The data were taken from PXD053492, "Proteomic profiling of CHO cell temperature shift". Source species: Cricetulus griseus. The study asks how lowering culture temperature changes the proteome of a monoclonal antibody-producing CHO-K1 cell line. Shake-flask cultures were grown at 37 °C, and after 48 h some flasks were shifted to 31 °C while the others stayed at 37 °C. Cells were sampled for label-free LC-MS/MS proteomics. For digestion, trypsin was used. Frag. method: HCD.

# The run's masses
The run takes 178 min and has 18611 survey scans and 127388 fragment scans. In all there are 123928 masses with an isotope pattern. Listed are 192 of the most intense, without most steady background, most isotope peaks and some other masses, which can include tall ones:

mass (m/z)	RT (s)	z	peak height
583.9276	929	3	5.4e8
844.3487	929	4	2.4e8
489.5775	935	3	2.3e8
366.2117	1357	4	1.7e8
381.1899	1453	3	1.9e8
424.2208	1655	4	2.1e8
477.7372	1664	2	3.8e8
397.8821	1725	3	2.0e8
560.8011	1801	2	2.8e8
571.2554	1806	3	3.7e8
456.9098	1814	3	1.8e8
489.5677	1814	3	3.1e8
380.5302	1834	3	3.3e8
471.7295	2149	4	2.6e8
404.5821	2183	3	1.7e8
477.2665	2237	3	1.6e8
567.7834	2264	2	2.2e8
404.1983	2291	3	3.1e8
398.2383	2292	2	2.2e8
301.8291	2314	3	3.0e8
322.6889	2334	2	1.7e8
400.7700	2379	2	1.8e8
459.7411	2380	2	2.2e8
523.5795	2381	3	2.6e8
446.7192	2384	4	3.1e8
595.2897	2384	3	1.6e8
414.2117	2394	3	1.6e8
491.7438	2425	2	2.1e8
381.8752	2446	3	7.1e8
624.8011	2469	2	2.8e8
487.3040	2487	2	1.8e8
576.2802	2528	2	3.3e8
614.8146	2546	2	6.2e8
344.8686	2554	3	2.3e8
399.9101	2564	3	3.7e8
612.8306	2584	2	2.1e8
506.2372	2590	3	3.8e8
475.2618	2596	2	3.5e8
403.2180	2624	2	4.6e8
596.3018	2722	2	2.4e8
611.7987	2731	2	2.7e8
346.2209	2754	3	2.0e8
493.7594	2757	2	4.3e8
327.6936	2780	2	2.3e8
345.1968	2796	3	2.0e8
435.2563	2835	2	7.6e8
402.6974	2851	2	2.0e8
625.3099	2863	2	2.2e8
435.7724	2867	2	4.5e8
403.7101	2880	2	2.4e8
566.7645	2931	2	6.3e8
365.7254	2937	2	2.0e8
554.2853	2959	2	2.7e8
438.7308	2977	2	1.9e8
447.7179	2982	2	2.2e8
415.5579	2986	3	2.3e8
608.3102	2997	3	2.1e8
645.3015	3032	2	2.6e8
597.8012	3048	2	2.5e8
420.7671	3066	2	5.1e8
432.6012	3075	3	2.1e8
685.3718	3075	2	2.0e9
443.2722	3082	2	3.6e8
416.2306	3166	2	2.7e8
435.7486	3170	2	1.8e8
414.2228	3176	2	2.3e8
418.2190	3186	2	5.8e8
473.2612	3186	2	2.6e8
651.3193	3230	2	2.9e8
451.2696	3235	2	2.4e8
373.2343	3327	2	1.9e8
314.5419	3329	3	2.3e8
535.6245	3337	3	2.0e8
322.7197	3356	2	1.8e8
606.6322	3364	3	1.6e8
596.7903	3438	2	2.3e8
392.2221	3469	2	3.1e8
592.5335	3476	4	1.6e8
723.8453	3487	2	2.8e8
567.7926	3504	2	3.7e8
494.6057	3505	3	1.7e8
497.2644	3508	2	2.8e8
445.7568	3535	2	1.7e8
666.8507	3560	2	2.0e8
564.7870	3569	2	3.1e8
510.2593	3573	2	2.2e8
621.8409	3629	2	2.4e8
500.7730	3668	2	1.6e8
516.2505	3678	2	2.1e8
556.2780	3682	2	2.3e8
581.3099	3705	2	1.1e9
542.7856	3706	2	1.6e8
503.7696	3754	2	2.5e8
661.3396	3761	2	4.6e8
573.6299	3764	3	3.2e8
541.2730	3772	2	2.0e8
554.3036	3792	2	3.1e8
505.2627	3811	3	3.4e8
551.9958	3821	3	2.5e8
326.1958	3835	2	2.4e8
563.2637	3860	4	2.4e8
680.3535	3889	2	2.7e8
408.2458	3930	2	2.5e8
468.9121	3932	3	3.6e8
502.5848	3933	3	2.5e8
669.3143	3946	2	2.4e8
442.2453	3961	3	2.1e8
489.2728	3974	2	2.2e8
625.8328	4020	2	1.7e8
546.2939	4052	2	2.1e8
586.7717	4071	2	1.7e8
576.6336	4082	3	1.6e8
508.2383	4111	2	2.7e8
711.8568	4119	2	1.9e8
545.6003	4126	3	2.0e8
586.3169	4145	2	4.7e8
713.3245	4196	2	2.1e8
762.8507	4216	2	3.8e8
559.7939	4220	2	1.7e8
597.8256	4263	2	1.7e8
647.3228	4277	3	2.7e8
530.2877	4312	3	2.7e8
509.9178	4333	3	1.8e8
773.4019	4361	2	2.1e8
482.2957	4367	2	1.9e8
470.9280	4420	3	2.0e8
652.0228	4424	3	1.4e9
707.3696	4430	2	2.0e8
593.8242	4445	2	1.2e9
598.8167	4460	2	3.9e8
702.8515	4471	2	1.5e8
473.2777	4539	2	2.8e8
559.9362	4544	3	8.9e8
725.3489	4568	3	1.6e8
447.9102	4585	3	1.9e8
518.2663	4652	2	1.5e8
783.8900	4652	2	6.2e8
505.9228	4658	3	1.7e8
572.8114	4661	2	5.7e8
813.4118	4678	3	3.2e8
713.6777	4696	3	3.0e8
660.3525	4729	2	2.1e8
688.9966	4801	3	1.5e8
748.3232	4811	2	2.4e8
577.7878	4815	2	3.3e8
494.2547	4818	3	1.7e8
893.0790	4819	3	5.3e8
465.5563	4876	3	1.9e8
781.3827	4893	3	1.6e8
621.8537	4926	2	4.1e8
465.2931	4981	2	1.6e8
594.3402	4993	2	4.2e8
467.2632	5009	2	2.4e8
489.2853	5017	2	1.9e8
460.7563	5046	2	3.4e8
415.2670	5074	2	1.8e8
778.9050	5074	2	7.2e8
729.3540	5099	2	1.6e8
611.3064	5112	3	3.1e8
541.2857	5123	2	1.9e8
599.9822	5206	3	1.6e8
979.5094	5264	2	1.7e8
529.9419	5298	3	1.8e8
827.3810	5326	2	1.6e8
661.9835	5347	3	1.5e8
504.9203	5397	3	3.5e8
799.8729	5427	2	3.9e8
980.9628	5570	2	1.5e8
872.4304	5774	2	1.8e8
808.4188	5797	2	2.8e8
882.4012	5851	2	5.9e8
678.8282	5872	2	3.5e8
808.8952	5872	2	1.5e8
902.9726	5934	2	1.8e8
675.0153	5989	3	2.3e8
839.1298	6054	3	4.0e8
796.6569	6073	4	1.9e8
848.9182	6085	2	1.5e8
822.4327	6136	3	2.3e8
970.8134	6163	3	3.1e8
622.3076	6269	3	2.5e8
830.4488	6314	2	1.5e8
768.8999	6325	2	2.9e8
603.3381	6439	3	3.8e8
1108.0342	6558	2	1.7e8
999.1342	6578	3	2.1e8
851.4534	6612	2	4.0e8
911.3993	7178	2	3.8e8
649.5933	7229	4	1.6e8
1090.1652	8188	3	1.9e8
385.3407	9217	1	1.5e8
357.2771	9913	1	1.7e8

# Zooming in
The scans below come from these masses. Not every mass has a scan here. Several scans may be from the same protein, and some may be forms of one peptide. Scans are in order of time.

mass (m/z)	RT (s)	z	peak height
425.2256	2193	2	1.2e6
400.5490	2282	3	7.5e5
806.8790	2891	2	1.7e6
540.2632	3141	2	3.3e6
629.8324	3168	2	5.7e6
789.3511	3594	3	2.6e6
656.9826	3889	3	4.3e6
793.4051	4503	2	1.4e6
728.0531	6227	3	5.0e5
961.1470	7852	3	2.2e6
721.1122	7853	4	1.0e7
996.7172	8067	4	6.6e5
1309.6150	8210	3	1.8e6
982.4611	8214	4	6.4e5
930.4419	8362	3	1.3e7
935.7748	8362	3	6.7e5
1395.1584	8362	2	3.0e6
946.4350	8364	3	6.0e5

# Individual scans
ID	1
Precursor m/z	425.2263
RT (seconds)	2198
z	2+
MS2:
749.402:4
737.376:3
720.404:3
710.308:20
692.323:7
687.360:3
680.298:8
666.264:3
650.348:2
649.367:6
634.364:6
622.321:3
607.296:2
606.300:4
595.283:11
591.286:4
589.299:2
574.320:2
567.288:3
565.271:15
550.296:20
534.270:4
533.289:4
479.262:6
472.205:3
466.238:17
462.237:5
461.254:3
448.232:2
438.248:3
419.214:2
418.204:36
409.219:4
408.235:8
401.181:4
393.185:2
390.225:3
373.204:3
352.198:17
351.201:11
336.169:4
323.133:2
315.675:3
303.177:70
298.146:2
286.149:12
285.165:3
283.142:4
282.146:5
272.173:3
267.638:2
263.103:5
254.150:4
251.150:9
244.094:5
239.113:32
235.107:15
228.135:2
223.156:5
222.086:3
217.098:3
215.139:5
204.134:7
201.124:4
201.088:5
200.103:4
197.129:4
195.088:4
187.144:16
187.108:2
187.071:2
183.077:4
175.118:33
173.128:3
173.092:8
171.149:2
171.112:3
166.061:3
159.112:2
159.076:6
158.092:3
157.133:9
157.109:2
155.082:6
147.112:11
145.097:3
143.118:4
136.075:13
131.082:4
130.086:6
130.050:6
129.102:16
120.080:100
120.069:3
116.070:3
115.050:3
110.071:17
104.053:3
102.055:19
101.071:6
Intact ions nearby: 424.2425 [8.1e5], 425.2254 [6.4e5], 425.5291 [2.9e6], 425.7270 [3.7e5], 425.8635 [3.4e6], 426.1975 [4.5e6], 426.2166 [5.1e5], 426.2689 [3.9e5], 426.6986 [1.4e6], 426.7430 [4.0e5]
Best candidate: EAVAQFGK
Reliability: 0.98
Not ruled out: none
Ions assigned: Imm-Q at 101.071 | a1 at 102.055 | Imm-F at 120.080 | y1-H2O at 129.102 | y1-NH3 at 130.086 | y1 at 147.112 | a2 at 173.092 | b2-H2O at 183.077 | y2-NH3 at 187.108 | b2 at 201.088 | y2 at 204.134 | b3-H2O at 282.146 | y3 at 351.201 | y4-H2O at 461.254 | y4-NH3 at 462.237 | y4 at 479.262 | y5 at 550.296 | y6 at 649.367 | y7 at 720.404

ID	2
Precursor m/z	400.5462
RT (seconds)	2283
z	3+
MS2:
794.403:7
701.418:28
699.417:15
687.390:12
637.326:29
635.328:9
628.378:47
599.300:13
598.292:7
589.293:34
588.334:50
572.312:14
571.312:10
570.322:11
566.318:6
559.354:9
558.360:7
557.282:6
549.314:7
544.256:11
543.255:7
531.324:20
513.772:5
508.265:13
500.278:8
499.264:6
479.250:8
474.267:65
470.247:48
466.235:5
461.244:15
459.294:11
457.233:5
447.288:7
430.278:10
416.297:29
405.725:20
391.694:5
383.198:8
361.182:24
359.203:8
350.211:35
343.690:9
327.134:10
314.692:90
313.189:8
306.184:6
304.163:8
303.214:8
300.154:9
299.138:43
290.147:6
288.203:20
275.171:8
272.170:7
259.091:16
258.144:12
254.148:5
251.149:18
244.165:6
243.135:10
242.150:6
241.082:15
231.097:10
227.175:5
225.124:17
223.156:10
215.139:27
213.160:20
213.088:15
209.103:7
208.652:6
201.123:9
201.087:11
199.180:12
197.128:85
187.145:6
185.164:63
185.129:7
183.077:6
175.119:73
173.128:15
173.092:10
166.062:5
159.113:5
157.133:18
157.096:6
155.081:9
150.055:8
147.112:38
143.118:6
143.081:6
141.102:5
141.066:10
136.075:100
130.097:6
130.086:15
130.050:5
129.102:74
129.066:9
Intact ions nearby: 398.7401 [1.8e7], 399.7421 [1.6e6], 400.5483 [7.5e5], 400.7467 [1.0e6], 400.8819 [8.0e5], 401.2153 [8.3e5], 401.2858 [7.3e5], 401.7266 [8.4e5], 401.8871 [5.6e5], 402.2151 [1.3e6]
Best candidate: ELEEAPDIRK
Reliability: 0.99
Not ruled out: none
Ions assigned: y1-H2O at 129.102 | y1-NH3 at 130.086 | y1 at 147.112 | y3++ at 208.652 | a2 at 215.139 | b2-H2O at 225.124 | b2 at 243.135 | y2 at 303.214 | y5++ at 314.692 | y6++ at 350.211 | y7-H2O++ at 405.725 | y3 at 416.297 | y8-H2O++ at 470.247 | y8++ at 479.250 | y4 at 531.324 | y5 at 628.378 | y6 at 699.417

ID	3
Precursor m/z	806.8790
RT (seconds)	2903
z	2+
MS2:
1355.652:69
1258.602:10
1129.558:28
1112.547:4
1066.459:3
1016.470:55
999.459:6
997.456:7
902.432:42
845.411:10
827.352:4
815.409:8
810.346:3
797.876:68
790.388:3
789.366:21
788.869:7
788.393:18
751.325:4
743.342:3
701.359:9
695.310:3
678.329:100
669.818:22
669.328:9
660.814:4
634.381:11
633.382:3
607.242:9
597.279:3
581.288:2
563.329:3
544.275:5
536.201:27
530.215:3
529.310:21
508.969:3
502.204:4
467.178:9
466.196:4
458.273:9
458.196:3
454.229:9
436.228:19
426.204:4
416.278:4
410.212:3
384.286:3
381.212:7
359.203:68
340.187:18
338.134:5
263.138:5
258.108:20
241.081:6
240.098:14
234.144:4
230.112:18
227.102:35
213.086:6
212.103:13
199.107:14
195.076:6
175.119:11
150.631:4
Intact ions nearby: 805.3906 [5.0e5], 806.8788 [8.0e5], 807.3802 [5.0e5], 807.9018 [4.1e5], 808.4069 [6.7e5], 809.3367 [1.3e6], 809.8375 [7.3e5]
Best candidate: QEPELNGGSGDAVPSR
Reliability: 0.99
Not ruled out: none
Ions assigned: y1 at 175.119 | int(EP-CO) at 199.107 | int(EP) at 227.102 | a2 at 230.112 | b2-H2O at 240.098 | b2-NH3 at 241.081 | b2 at 258.108 | b3-NH3 at 338.134 | int(PEL) at 340.187 | y3 at 359.203 | int(PELN) at 454.229 | y4 at 458.273 | b4-H2O at 466.196 | b4-NH3 at 467.178 | y5 at 529.310 | b5 at 597.279 | y14-H2O++ at 669.328 | y14-NH3++ at 669.818 | y14++ at 678.329 | y7 at 701.359 | b7-NH3 at 751.325 | y8 at 788.393 | prec-H2O++ at 797.876 | y9 at 845.411 | y10 at 902.432 | y11-NH3 at 999.459 | y11 at 1016.470 | y12-NH3 at 1112.547 | y12 at 1129.558 | y13 at 1258.602 | y14 at 1355.652

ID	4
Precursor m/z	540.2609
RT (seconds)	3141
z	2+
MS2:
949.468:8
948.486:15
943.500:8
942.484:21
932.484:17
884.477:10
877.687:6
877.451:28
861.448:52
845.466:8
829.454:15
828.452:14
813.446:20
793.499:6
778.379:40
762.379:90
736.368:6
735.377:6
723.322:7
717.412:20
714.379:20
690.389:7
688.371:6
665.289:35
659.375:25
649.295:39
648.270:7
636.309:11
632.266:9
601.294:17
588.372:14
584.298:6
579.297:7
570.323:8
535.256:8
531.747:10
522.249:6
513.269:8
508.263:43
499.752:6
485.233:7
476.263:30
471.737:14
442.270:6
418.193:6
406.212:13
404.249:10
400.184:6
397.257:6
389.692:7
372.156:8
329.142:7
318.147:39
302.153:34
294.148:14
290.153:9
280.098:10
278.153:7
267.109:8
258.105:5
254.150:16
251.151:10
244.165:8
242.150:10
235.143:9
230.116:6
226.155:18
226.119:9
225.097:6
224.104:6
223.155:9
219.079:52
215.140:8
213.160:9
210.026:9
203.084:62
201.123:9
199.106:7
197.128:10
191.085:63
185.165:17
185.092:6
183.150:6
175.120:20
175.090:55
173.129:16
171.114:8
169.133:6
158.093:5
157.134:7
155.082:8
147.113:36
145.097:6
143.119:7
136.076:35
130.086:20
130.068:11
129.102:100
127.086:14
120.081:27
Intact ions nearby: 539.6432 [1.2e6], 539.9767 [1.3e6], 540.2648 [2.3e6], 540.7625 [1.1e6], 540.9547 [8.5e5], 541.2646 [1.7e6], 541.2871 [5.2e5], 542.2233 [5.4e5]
Best candidate: M[+15.9949]AVLNEQMK
Reliability: 0.99
Not ruled out: none
Ions assigned: y1-H2O at 129.102 | y1-NH3 at 130.086 | y1 at 147.113 | b2-CH4SO at 155.082 | a2 at 191.085 | b2 at 219.079 | b3-CH4SO at 254.150 | y2 at 278.153 | a3 at 290.153 | b3 at 318.147 | y3 at 406.212 | int(LNEQ) at 485.233 | prec-CH4SO++ at 508.263 | prec-NH3++ at 531.747 | y4 at 535.256 | y5-NH3 at 632.266 | y5 at 649.295 | y6 at 762.379 | y7 at 861.448 | y8 at 932.484
Likely co-fragmented peptide: KISGTTALQEALKEK, 3+, precursor 539.64. Ions: y3 at 404.249 | y5 at 588.372 | b7 at 659.375 | y6 at 717.412 | y7 at 845.466

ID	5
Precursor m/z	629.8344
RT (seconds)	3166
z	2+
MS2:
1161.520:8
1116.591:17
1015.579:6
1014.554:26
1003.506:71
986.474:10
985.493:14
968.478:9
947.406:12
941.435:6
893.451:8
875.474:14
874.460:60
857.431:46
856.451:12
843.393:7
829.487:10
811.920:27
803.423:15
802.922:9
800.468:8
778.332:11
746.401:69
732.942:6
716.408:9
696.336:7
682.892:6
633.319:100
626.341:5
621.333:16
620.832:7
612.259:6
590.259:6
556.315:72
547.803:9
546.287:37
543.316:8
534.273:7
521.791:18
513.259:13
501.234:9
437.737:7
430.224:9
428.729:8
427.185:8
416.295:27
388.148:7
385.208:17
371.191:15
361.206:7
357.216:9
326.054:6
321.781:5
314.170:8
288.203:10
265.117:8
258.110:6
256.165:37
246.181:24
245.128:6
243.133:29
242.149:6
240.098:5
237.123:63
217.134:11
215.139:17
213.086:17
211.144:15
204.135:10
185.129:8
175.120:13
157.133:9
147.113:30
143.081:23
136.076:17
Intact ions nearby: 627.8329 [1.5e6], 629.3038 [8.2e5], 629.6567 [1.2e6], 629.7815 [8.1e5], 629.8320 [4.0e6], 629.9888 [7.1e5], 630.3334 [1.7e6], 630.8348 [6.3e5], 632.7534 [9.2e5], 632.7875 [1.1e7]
Best candidate: AALEQLSGQDVK
Reliability: 0.99
Not ruled out: none
Ions assigned: b2 at 143.081 | y1 at 147.113 | int(AL-CO) at 157.133 | int(AL) at 185.129 | int(LE-CO) at 215.139 | int(QL) at 242.149 | int(LE) at 243.133 | y2 at 246.181 | b3 at 256.165 | int(ALE) at 314.170 | y3 at 361.206 | int(LEQ) at 371.191 | b4 at 385.208 | int(SGQD) at 388.148 | y8-H2O++ at 428.729 | y8++ at 437.737 | b5 at 513.259 | y5 at 546.287 | prec-H2O++ at 620.832 | b6 at 626.341 | y6 at 633.319 | y7 at 746.401 | y8-H2O at 856.451 | y8-NH3 at 857.431 | y8 at 874.460 | y9-H2O at 985.493 | y9-NH3 at 986.474 | y9 at 1003.506 | y10 at 1116.591
Likely co-fragmented peptide: FPGQLNADLRK, 2+, precursor 629.85. Ions: b2 at 245.128 | y3 at 416.295 | y6 at 716.408 | y7 at 829.487 | b8 at 843.393

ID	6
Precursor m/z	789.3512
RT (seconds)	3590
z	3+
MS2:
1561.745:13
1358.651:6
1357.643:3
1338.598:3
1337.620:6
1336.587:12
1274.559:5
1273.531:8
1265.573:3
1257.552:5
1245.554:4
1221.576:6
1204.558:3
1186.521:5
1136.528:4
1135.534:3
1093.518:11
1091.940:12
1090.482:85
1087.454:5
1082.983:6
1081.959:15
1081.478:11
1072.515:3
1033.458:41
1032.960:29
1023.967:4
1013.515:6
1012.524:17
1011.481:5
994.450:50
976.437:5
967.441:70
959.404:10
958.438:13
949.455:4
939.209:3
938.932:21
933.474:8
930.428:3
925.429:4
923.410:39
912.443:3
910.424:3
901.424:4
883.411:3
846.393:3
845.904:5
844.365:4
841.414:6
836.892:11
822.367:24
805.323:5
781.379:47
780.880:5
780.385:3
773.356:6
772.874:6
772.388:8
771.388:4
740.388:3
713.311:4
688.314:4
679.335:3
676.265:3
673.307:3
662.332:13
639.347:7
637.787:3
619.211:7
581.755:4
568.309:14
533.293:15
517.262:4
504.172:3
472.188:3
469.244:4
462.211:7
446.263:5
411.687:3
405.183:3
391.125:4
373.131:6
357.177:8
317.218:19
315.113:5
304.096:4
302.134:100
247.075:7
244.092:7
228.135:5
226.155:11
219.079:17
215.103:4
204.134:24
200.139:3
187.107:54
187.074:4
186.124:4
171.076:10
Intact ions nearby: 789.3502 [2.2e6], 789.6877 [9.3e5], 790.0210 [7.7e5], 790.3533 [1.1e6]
Best candidate: SVDMGGEEPKDQVATC[+57.0215]ESELGK
Reliability: 0.99
Not ruled out: none
Ions assigned: y2-H2O at 186.124 | b2 at 187.107 | int(QV-CO) at 200.139 | y2 at 204.134 | int(VD) at 215.103 | int(DM-CO) at 219.079 | int(PK) at 226.155 | int(QV) at 228.135 | int(DQ) at 244.092 | int(DM) at 247.075 | b3 at 302.134 | int(DMG) at 304.096 | y3 at 317.218 | int(TC[+57.0215]E) at 391.125 | y7++ at 411.687 | y4 at 446.263 | y8++ at 462.211 | b5-H2O at 472.188 | y5 at 533.293 | int(PKDQV) at 568.309 | int(PKDQVA) at 639.347 | y6 at 662.332 | b7 at 676.265 | b14-H2O++ at 713.311 | y14-NH3++ at 772.874 | y14++ at 781.379 | y7 at 822.367 | y15-H2O++ at 836.892 | y15++ at 845.904 | y16-H2O++ at 901.424 | y16++ at 910.424 | y8 at 923.410 | y17-NH3++ at 930.428 | y17++ at 938.932 | y18-H2O++ at 958.438 | y18++ at 967.441 | y9-H2O at 976.437 | y9 at 994.450 | y19-H2O++ at 1023.967 | y19++ at 1032.960 | y19++ iso1 at 1033.458 | y20-H2O++ at 1081.478 | b20++ at 1081.959 | y20++ at 1090.482 | y10 at 1093.518 | y11-NH3 at 1204.558 | y11 at 1221.576 | b12 at 1273.531 | y12 at 1336.587 | y14 at 1561.745

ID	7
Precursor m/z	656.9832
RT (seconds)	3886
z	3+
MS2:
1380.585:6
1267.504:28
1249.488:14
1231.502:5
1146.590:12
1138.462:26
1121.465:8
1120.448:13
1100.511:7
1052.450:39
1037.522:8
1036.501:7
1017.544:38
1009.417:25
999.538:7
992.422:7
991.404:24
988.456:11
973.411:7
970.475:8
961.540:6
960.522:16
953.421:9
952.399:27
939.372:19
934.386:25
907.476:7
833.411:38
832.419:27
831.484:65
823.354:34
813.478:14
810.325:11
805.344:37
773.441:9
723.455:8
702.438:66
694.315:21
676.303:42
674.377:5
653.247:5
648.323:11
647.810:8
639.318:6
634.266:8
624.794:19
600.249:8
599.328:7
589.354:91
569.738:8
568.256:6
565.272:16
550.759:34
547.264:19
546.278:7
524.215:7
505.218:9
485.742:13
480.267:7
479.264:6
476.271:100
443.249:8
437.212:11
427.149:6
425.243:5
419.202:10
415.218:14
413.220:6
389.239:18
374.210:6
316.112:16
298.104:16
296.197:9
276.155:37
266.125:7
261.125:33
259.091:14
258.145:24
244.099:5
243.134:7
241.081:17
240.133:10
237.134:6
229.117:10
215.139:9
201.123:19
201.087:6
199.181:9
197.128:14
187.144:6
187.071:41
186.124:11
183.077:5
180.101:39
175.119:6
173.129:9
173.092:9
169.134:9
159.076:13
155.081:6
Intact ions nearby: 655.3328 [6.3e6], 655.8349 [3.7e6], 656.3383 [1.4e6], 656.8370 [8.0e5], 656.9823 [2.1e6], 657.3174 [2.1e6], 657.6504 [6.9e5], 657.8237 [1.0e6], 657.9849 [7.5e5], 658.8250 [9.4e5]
Best candidate: EAVHQEEEGEELISIEK
Reliability: 0.99
Not ruled out: none
Ions assigned: int(EG-CO) at 159.076 | a2 at 173.092 | int(IS-CO) at 173.129 | b2-H2O at 183.077 | int(EG) at 187.071 | b2 at 201.087 | int(IS) at 201.123 | int(EL-CO) at 215.139 | int(VH) at 237.134 | int(EE-H2O) at 241.081 | int(EL) at 243.134 | y2-H2O at 258.145 | int(EE) at 259.091 | int(HQ) at 266.125 | y2 at 276.155 | int(EEG-H2O) at 298.104 | int(EEG) at 316.112 | y3 at 389.239 | b4-H2O at 419.202 | b4 at 437.212 | int(ELIS) at 443.249 | y4 at 476.271 | b9++ at 505.218 | b5-H2O at 547.264 | b5 at 565.272 | b10++ at 569.738 | y5 at 589.354 | b6-H2O at 676.303 | b6 at 694.315 | y6 at 702.438 | b7-H2O at 805.344 | y7-H2O at 813.478 | b7 at 823.354 | y7 at 831.484 | b8-H2O at 934.386 | b8 at 952.399 | y8 at 960.522 | b9-H2O at 991.404 | y9-H2O at 999.538 | b9 at 1009.417 | y9 at 1017.544 | b10-H2O at 1120.448 | b10 at 1138.462 | y10 at 1146.590 | b11-H2O at 1249.488 | b11 at 1267.504 | b12 at 1380.585

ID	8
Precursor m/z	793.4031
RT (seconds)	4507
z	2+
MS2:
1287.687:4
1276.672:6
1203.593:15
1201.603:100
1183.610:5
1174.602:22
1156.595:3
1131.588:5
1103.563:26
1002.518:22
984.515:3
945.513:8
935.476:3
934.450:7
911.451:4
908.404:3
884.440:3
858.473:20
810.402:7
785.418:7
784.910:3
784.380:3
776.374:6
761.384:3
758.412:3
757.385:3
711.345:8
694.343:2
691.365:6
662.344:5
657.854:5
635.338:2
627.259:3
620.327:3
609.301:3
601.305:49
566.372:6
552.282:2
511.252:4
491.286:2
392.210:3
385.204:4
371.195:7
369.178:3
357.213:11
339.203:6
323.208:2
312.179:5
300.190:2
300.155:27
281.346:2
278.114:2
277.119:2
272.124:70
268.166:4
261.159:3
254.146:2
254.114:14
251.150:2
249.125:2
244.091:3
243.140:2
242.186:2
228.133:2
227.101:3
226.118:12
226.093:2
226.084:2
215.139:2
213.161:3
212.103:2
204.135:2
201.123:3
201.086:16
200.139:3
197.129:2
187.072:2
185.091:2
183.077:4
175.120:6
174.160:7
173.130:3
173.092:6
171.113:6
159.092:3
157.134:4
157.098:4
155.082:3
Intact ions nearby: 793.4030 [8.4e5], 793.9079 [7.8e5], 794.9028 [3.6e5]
Best candidate: EAAIPGLNEAEVTSGK
Reliability: 0.99
Not ruled out: none
Ions assigned: int(PG) at 155.082 | int(GL) at 171.113 | a2 at 173.092 | int(VT-CO) at 173.130 | b2-H2O at 183.077 | int(LN-CO) at 200.139 | b2 at 201.086 | int(VT) at 201.123 | y2 at 204.135 | int(NE-H2O) at 226.084 | int(LN) at 228.133 | int(NE) at 244.091 | b3-H2O at 254.114 | int(IPG) at 268.166 | b3 at 272.124 | int(AEV) at 300.155 | int(AIPG) at 339.203 | a4 at 357.213 | b4 at 385.204 | y4 at 392.210 | y5 at 491.286 | int(PGLNE) at 511.252 | y12++ at 601.305 | y6 at 620.327 | y13++ at 657.854 | y7 at 691.365 | y9 at 934.450 | y12-H2O at 1183.610 | y12 at 1201.603

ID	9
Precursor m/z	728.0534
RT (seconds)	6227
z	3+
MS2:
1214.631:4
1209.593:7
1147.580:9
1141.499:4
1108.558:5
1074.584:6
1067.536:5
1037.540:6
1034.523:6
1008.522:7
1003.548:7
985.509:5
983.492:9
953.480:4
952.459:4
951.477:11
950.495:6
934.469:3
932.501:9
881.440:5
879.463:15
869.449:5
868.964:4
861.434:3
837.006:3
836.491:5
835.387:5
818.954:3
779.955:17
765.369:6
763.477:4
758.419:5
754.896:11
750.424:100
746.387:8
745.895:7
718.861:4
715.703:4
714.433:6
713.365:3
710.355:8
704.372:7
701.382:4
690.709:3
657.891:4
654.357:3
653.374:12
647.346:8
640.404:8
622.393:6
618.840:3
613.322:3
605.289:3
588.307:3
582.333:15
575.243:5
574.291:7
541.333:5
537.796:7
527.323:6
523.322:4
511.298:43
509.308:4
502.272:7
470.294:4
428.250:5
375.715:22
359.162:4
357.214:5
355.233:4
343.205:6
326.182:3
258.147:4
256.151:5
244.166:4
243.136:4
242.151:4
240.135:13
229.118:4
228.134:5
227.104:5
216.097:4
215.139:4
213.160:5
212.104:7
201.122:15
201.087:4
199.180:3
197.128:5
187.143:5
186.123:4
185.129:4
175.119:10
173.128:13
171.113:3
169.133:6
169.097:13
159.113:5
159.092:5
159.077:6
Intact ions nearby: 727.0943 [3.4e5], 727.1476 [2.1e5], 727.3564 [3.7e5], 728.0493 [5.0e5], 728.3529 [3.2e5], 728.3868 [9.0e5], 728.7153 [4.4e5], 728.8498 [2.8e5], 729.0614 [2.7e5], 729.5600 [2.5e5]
Best candidate: IGSVLAVYEAAASAEPAAPAPAR
Reliability: 0.99
Not ruled out: none
Ions assigned: int(AS) at 159.077 | int(PA) at 169.097 | b2 at 171.113 | y1 at 175.119 | int(LA) at 185.129 | int(EA) at 201.087 | int(VL) at 213.160 | int(EP) at 227.104 | b3-H2O at 240.135 | y5++ at 256.151 | b3 at 258.147 | y3-NH3 at 326.182 | y3 at 343.205 | b4 at 357.214 | y8++ at 375.715 | b5 at 470.294 | y5 at 511.298 | b6-H2O at 523.322 | b6 at 541.333 | y6 at 582.333 | b7-H2O at 622.393 | b7 at 640.404 | y7 at 653.374 | y8 at 750.424 | y9 at 879.463 | b9 at 932.501 | y10 at 950.495 | b10 at 1003.548 | y11 at 1037.540 | b11 at 1074.584 | y12 at 1108.558 | b13-H2O at 1214.631

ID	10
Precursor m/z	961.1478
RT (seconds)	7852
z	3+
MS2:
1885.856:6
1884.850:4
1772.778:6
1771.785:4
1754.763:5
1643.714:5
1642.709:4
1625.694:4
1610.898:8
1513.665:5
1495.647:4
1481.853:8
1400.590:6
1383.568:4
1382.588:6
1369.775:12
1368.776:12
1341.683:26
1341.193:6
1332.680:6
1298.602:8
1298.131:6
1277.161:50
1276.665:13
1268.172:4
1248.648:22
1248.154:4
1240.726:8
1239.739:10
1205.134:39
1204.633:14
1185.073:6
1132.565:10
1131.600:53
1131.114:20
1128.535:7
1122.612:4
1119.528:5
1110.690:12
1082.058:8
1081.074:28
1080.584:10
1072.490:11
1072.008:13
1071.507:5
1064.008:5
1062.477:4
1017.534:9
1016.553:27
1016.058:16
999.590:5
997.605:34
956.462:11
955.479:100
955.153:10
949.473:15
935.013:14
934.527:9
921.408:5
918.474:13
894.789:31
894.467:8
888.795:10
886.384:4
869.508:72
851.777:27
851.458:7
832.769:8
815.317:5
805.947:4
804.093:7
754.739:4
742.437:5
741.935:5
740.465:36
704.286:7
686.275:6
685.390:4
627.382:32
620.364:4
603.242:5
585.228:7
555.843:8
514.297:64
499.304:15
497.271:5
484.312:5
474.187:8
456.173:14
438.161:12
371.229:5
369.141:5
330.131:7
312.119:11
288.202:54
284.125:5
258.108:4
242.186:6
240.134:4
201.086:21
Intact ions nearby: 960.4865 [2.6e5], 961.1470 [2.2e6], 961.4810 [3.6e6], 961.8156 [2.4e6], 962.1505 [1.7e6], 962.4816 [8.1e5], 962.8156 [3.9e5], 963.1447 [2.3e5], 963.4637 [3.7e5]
Best candidate: EAEGSFTEYEKEIEELKELLPEIR
Reliability: 0.99
Not ruled out: none
Ions assigned: b2 at 201.086 | int(LK) at 242.186 | int(AEG) at 258.108 | y2 at 288.202 | b3-H2O at 312.119 | b3 at 330.131 | b4-H2O at 369.141 | int(KEI) at 371.229 | b5-H2O at 456.173 | b5 at 474.187 | int(LKEL) at 484.312 | y4-NH3 at 497.271 | y8++ at 499.304 | y4 at 514.297 | y9++ at 555.843 | b6-H2O at 603.242 | y10++ at 620.364 | y5 at 627.382 | b7-H2O at 704.286 | y6 at 740.465 | y13++ at 805.947 | y7 at 869.508 | b15++ at 886.384 | y15++ at 934.527 | prec-H2O+++ at 955.153 | prec-NH3+++ at 955.479 | y8 at 997.605 | y16++ at 1016.058 | y16++ iso1 at 1016.553 | b18-H2O++ at 1062.477 | b18++ at 1071.507 | y17++ at 1080.584 | y9 at 1110.690 | b19-NH3++ at 1119.528 | y18++ at 1131.114 | y19++ at 1204.633 | y19++ iso1 at 1205.134 | y10 at 1239.739 | y20++ at 1248.154 | y21-NH3++ at 1268.172 | y21++ at 1276.665 | y22-NH3++ at 1332.680 | y22++ at 1341.193 | y11 at 1368.776 | y11 iso1 at 1369.775 | b12-H2O at 1382.588 | b12-NH3 at 1383.568 | b12 at 1400.590 | y12 at 1481.853 | b13-H2O at 1495.647 | b13 at 1513.665 | y13 at 1610.898 | b14-NH3 at 1625.694 | b14 at 1642.709 | b14 iso1 at 1643.714 | b15-NH3 at 1754.763 | b15 at 1771.785 | b15 iso1 at 1772.778 | b16 at 1884.850 | b16 iso1 at 1885.856

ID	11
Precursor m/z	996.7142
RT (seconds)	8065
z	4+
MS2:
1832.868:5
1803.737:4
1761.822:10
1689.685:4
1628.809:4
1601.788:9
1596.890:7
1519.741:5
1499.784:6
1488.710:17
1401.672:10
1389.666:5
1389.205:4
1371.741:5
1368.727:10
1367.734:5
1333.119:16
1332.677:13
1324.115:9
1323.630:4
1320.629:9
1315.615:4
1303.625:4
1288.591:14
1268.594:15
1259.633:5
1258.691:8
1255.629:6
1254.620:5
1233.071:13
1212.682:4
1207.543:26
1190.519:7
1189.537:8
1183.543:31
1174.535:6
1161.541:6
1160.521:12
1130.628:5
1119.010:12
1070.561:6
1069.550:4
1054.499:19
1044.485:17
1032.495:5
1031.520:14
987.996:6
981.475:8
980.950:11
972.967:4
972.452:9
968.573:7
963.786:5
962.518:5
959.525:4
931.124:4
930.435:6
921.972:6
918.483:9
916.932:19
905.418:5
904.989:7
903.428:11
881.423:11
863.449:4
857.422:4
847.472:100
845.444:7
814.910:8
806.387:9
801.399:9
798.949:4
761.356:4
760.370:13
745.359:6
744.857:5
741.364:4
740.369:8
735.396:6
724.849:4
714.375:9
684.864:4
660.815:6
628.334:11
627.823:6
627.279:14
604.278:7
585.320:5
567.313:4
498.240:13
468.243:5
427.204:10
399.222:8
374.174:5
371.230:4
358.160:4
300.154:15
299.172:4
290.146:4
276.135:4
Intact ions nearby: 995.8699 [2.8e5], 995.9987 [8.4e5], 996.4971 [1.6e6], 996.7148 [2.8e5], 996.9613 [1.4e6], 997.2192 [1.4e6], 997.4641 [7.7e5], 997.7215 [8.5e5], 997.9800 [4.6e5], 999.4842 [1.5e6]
Best candidate: LGEVSVESENYIQAVEEFQAC[+57.0215]LSLQEQYLEAHDR
Reliability: 0.99
Not ruled out: none
Ions assigned: int(FQ) at 276.135 | y2 at 290.146 | int(QAV) at 299.172 | b3 at 300.154 | int(VEE) at 358.160 | a4 at 371.230 | b4 at 399.222 | y3 at 427.204 | b5-H2O at 468.243 | y4 at 498.240 | b6-H2O at 567.313 | b6 at 585.320 | y5 at 627.279 | b7 at 714.375 | y6 at 740.369 | y12++ at 744.857 | y12++ iso1 at 745.359 | b8 at 801.399 | y14++ at 881.423 | y7 at 903.428 | y15++ at 916.932 | b9 at 930.435 | y16-NH3++ at 972.452 | y16++ at 980.950 | b10 at 1044.485 | y17++ at 1054.499 | y18++ at 1119.010 | y9 at 1160.521 | y19-H2O++ at 1174.535 | y19++ at 1183.543 | b11-H2O at 1189.537 | b11-NH3 at 1190.519 | b11 at 1207.543 | y20++ at 1233.071 | y21++ at 1268.594 | y10 at 1288.591 | b12-NH3 at 1303.625 | b12 at 1320.629 | y22-H2O++ at 1323.630 | y22-NH3++ at 1324.115 | y11 at 1401.672 | y12 at 1488.710 | b14 at 1519.741 | y13 at 1601.788 | y14 at 1761.822 | y15 at 1832.868

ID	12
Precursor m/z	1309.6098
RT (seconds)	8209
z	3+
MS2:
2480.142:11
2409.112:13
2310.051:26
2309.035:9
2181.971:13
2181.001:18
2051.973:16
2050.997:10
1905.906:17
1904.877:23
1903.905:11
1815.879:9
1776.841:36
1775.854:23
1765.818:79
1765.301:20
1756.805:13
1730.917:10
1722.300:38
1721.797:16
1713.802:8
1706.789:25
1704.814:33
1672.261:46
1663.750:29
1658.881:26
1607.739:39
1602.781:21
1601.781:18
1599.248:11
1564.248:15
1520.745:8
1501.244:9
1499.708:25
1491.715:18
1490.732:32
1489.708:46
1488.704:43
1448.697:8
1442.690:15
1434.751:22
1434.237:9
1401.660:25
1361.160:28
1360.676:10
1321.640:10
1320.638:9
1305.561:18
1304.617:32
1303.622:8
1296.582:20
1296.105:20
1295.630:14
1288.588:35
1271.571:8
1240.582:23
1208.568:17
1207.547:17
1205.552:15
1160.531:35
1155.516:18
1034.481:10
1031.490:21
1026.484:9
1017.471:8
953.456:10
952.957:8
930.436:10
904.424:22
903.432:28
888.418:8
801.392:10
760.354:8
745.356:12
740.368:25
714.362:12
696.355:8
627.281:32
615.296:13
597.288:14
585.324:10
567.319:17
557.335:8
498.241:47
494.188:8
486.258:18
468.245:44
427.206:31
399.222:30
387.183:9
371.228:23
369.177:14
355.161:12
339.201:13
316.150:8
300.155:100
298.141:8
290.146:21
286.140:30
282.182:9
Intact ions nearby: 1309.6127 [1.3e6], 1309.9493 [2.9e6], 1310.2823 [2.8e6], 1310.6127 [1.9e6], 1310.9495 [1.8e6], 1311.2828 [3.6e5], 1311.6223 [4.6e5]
Compared with scan 11, this peptide measures about 57.02 Da lighter. Recurring here: scan 11's y5, y6, y7, y9, y10, y11, y12 and y13. Shifted by that mass, divided by the ion's charge: scan 11's y14 to 1704.814, y15 to 1775.854, y15++ to 888.418.
Best candidate: LGEVSVESENYIQAVEEFQACLSLQEQYLEAHDR
Reliability: 0.99
Not ruled out: none
Ions assigned: int(GEV) at 286.140 | y2 at 290.146 | int(EVS-H2O) at 298.141 | b3 at 300.155 | int(EVS) at 316.150 | a4 at 371.228 | b4 at 399.222 | y3 at 427.206 | b5-H2O at 468.245 | b5 at 486.258 | int(SENY) at 494.188 | y4 at 498.241 | b6-H2O at 567.319 | b6 at 585.324 | y5 at 627.281 | b7-H2O at 696.355 | b7 at 714.362 | y6 at 740.368 | b8 at 801.392 | y15++ at 888.418 | y7 at 903.432 | b9 at 930.436 | y17-NH3++ at 1017.471 | b10-H2O at 1026.484 | y8 at 1031.490 | y9 at 1160.531 | b11 at 1207.547 | y10-NH3 at 1271.571 | y10 at 1288.588 | prec-H2O+++ at 1303.622 | b12 at 1320.638 | b12 iso1 at 1321.640 | y23++ at 1360.676 | y11 at 1401.660 | b13 at 1448.697 | y12 at 1488.704 | y12 iso1 at 1489.708 | y13 at 1601.781 | y13 iso1 at 1602.781 | y14 at 1704.814 | y15 at 1775.854 | y16 at 1903.905 | y17 at 2050.997 | y19 at 2309.035

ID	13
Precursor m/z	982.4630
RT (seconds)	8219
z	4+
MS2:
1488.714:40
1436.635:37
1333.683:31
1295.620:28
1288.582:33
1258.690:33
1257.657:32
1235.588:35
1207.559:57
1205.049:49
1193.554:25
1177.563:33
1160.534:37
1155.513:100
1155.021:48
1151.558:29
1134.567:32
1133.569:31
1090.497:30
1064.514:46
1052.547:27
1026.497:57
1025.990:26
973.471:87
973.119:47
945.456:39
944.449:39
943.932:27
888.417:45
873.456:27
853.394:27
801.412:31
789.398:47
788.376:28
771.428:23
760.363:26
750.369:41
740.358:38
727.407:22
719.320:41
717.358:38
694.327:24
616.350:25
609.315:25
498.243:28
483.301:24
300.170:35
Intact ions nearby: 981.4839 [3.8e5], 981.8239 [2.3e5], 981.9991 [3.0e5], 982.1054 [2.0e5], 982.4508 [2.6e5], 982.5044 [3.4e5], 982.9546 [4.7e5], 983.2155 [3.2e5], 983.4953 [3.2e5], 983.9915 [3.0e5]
Same neutral mass as scan 12, in a different charge state and at about the same time. Shared peaks include scan 12's b11, y4, y6, y9, y10, y12 and y15++.
Best candidate: LGEVSVESENYIQAVEEFQACLSLQEQYLEAHDR
Reliability: 0.90
Not ruled out: none
Ions assigned: y4 at 498.243 | y6 at 740.358 | b8 at 801.412 | y15++ at 888.417 | y16-NH3++ at 943.932 | y17++ at 1025.990 | y17++ iso1 at 1026.497 | y18++ at 1090.497 | y19++ at 1155.021 | y19++ iso1 at 1155.513 | y9 at 1160.534 | b11 at 1207.559 | y10 at 1288.582 | y22-NH3++ at 1295.620 | y12 at 1488.714

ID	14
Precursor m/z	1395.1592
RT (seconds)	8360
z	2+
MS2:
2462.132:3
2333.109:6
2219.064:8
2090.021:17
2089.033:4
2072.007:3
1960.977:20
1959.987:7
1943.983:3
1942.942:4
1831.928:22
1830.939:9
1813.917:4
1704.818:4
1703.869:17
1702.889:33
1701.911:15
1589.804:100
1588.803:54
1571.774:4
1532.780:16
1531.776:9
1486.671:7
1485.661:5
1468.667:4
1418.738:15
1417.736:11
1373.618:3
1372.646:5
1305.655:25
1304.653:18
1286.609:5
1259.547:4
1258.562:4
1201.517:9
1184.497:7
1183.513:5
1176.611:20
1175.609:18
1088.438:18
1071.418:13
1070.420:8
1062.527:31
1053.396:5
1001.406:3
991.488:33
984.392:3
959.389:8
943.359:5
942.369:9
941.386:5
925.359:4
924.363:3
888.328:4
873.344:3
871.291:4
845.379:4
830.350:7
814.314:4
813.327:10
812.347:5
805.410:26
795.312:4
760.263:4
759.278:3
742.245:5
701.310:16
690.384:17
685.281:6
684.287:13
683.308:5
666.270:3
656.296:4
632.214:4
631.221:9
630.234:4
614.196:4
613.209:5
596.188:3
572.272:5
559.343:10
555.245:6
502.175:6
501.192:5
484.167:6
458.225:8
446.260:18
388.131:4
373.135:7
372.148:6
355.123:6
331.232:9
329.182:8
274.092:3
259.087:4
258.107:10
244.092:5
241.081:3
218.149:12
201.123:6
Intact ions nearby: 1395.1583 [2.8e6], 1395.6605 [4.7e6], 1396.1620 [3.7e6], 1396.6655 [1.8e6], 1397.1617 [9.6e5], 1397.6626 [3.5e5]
Best candidate: SLQENEEEEIGNLELAWDMLDLAK
Reliability: 0.99
Not ruled out: none
Ions assigned: b2 at 201.123 | y2 at 218.149 | int(EN) at 244.092 | int(QE) at 258.107 | b3 at 329.182 | y3 at 331.232 | int(ENE-H2O) at 355.123 | int(QEN) at 372.148 | int(ENE) at 373.135 | y4 at 446.260 | b4 at 458.225 | int(QENE) at 501.192 | int(ENEE) at 502.175 | b5-NH3 at 555.245 | y5 at 559.343 | b5 at 572.272 | b6-NH3 at 684.287 | y6 at 690.384 | b6 at 701.310 | y7 at 805.410 | b7-H2O at 812.347 | b7-NH3 at 813.327 | b7 at 830.350 | b8-H2O at 941.386 | b8-NH3 at 942.369 | b8 at 959.389 | y8 at 991.488 | y9 at 1062.527 | b9-H2O at 1070.420 | b9-NH3 at 1071.418 | b9 at 1088.438 | y10 at 1175.609 | y10 iso1 at 1176.611 | b10-H2O at 1183.513 | b10-NH3 at 1184.497 | b10 at 1201.517 | y11 at 1304.653 | y11 iso1 at 1305.655 | y12 at 1417.736 | y12 iso1 at 1418.738 | b13 at 1485.661 | b13 iso1 at 1486.671 | y13 at 1531.776 | y14-NH3 at 1571.774 | y14 at 1588.803 | y14 iso1 at 1589.804 | y16-NH3 at 1813.917 | y16 at 1830.939 | y17-NH3 at 1942.942 | y17 at 1959.987 | y18-NH3 at 2072.007 | y18 at 2089.033

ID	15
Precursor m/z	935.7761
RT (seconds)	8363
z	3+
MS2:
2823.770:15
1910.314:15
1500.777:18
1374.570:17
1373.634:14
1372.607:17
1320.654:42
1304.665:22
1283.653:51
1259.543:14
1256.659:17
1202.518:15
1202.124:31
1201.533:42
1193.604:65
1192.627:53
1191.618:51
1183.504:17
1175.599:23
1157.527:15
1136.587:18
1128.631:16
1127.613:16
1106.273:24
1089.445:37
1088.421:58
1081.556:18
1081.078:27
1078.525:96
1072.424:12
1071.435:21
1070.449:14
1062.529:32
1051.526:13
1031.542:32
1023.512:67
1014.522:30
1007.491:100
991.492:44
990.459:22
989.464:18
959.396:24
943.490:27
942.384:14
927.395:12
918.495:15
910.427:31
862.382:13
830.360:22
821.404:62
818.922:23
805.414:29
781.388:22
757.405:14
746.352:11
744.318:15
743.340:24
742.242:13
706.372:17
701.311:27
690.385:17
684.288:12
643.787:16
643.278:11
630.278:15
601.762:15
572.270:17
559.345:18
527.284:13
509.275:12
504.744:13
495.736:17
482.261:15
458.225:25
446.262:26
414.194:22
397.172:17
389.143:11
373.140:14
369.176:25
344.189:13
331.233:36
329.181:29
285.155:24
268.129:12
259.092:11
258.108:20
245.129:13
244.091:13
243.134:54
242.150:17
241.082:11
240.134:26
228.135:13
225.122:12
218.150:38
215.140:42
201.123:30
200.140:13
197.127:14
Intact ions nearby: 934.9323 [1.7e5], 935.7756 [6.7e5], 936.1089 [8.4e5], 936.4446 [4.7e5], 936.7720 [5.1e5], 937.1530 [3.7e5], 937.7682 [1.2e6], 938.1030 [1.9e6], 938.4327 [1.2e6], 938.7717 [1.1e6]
Against scan 14, this peptide measures about 16.00 Da heavier. Recurring here: scan 14's b7, b8, b9, b10, y2, y3, y4 and y5. Moved by the same mass: that scan's y6 to 706.372, y7 to 821.404, y8 to 1007.491, y9 to 1078.525, y10 to 1191.618.
Best candidate: SLQENEEEEIGNLELAWDM[+15.9949]LDLAK
Reliability: 0.99
Not ruled out: none
Ions assigned: y2-H2O at 200.140 | b2 at 201.123 | y2 at 218.150 | int(IGN) at 285.155 | b3 at 329.181 | y3 at 331.233 | y4 at 446.262 | b4 at 458.225 | y8-NH3++ at 495.736 | y5 at 559.345 | b5 at 572.270 | b6-NH3 at 684.288 | b6 at 701.311 | y6 at 706.372 | y7-CH4SO at 757.405 | y7 at 821.404 | b7 at 830.360 | b8-NH3 at 942.384 | y8-CH4SO at 943.490 | b8 at 959.396 | y8-H2O at 989.464 | y8-NH3 at 990.459 | y8 at 1007.491 | y9-CH4SO at 1014.522 | y9 at 1078.525 | b9 at 1088.421 | y10-CH4SO at 1127.613 | b10-H2O at 1183.504 | y10 at 1191.618 | y10 iso1 at 1192.627 | b10 at 1201.533 | y11-CH4SO at 1256.659 | y11 at 1320.654 | b12 at 1372.607

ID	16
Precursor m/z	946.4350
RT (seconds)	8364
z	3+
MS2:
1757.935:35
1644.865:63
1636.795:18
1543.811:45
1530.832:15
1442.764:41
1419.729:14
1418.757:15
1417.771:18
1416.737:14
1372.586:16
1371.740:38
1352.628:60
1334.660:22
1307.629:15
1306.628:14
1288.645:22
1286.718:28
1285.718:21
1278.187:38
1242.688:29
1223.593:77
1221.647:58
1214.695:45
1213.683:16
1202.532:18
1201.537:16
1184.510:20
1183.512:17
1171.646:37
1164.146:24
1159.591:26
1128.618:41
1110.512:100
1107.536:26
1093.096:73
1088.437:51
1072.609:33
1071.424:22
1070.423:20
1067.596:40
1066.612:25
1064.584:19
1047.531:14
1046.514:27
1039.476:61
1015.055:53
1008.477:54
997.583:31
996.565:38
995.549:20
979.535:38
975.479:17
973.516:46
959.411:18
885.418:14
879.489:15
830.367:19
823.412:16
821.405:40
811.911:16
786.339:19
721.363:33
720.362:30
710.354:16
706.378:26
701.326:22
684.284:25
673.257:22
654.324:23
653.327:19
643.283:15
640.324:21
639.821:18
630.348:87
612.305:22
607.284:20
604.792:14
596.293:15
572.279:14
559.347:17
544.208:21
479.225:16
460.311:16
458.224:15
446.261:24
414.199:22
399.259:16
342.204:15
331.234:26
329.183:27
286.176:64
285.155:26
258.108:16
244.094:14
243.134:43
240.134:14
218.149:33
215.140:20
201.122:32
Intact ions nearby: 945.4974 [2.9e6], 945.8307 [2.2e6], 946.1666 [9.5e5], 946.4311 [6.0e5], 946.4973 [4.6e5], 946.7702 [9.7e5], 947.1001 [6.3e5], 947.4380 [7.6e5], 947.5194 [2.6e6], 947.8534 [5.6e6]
Compared with scan 15, the neutral mass is about 31.98 Da heavier. Recurring here: scan 15's b10, b12, y2, y3, y4, y5, y6 and y7. Moved by the same mass: scan 15's y8 to 1039.476, y9 to 1110.512, y10 to 1223.593, y11 to 1352.628.
Best candidate: SLQENEEEEIGNLELAW[+31.9898]DM[+15.9949]LDLAK
Reliability: 0.90
Not ruled out: none
Ions assigned: b2 at 201.122 | y2 at 218.149 | int(IGN) at 285.155 | b3 at 329.183 | y3 at 331.234 | int(LDL) at 342.204 | int(EIGN) at 414.199 | y4 at 446.261 | b4 at 458.224 | y5 at 559.347 | y10++ at 612.305 | b6-NH3 at 684.284 | y6 at 706.378 | y7 at 821.405 | b7 at 830.367 | b8 at 959.411 | y8-CH4SO at 975.479 | y8 at 1039.476 | y9-CH4SO at 1046.514 | b9-H2O at 1070.423 | b9-NH3 at 1071.424 | b9 at 1088.437 | y9 at 1110.512 | b10-H2O at 1183.512 | b10-NH3 at 1184.510 | b10 at 1201.537 | b10 iso1 at 1202.532 | y10 at 1223.593 | y11-CH4SO at 1288.645 | y11 at 1352.628 | b12 at 1372.586 | y14 at 1636.795

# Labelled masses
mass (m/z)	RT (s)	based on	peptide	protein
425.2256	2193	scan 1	EAVAQFGK	Nasp
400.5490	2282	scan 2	ELEEAPDIRK	RNA polymerase II subunit A C-terminal domain phosphatase (A0A8C2MS52)
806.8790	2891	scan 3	QEPELNGGSGDAVPSR	Nasp
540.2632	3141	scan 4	M[+15.9949]AVLNEQMK	Nasp
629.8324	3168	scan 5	AALEQLSGQDVK	Nasp
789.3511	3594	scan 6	SVDMGGEEPKDQVATC[+57.0215]ESELGK	Nasp
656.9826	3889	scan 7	EAVHQEEEGEELISIEK	Nasp
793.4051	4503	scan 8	EAAIPGLNEAEVTSGK	Nasp
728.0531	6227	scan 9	IGSVLAVYEAAASAEPAAPAPAR	RNA polymerase II subunit A C-terminal domain phosphatase (A0A8C2MS52)
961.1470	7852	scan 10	EAEGSFTEYEKEIEELKELLPEIR	Nasp
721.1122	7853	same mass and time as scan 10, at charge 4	EAEGSFTEYEKEIEELKELLPEIR	Nasp
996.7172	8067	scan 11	LGEVSVESENYIQAVEEFQAC[+57.0215]LSLQEQYLEAHDR	Nasp
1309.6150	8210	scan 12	LGEVSVESENYIQAVEEFQACLSLQEQYLEAHDR	Nasp
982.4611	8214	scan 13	LGEVSVESENYIQAVEEFQACLSLQEQYLEAHDR	Nasp
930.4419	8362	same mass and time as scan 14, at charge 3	SLQENEEEEIGNLELAWDMLDLAK	Nasp
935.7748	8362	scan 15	SLQENEEEEIGNLELAWDM[+15.9949]LDLAK	Nasp
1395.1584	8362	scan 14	SLQENEEEEIGNLELAWDMLDLAK	Nasp
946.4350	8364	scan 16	SLQENEEEEIGNLELAW[+31.9898]DM[+15.9949]LDLAK	Nasp

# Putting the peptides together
- Scans 1, 3, 4, 5, 6, 7, 8, 10, 11, 12, 13, 14, 15 and 16: 10 peptides of Nuclear autoantigenic sperm protein (Nasp, A0A9J7GQ45). These scans cover residues 197-212, 238-254, 288-321, 469-492, 514-547, 568-575, 584-616 and 703-718 of its 761 residues.
- Scans 2 and 9: 2 peptides of RNA polymerase II subunit A C-terminal domain phosphatase (A0A8C2MS52). These scans cover residues 45-67 and 597-606 of its 952 residues.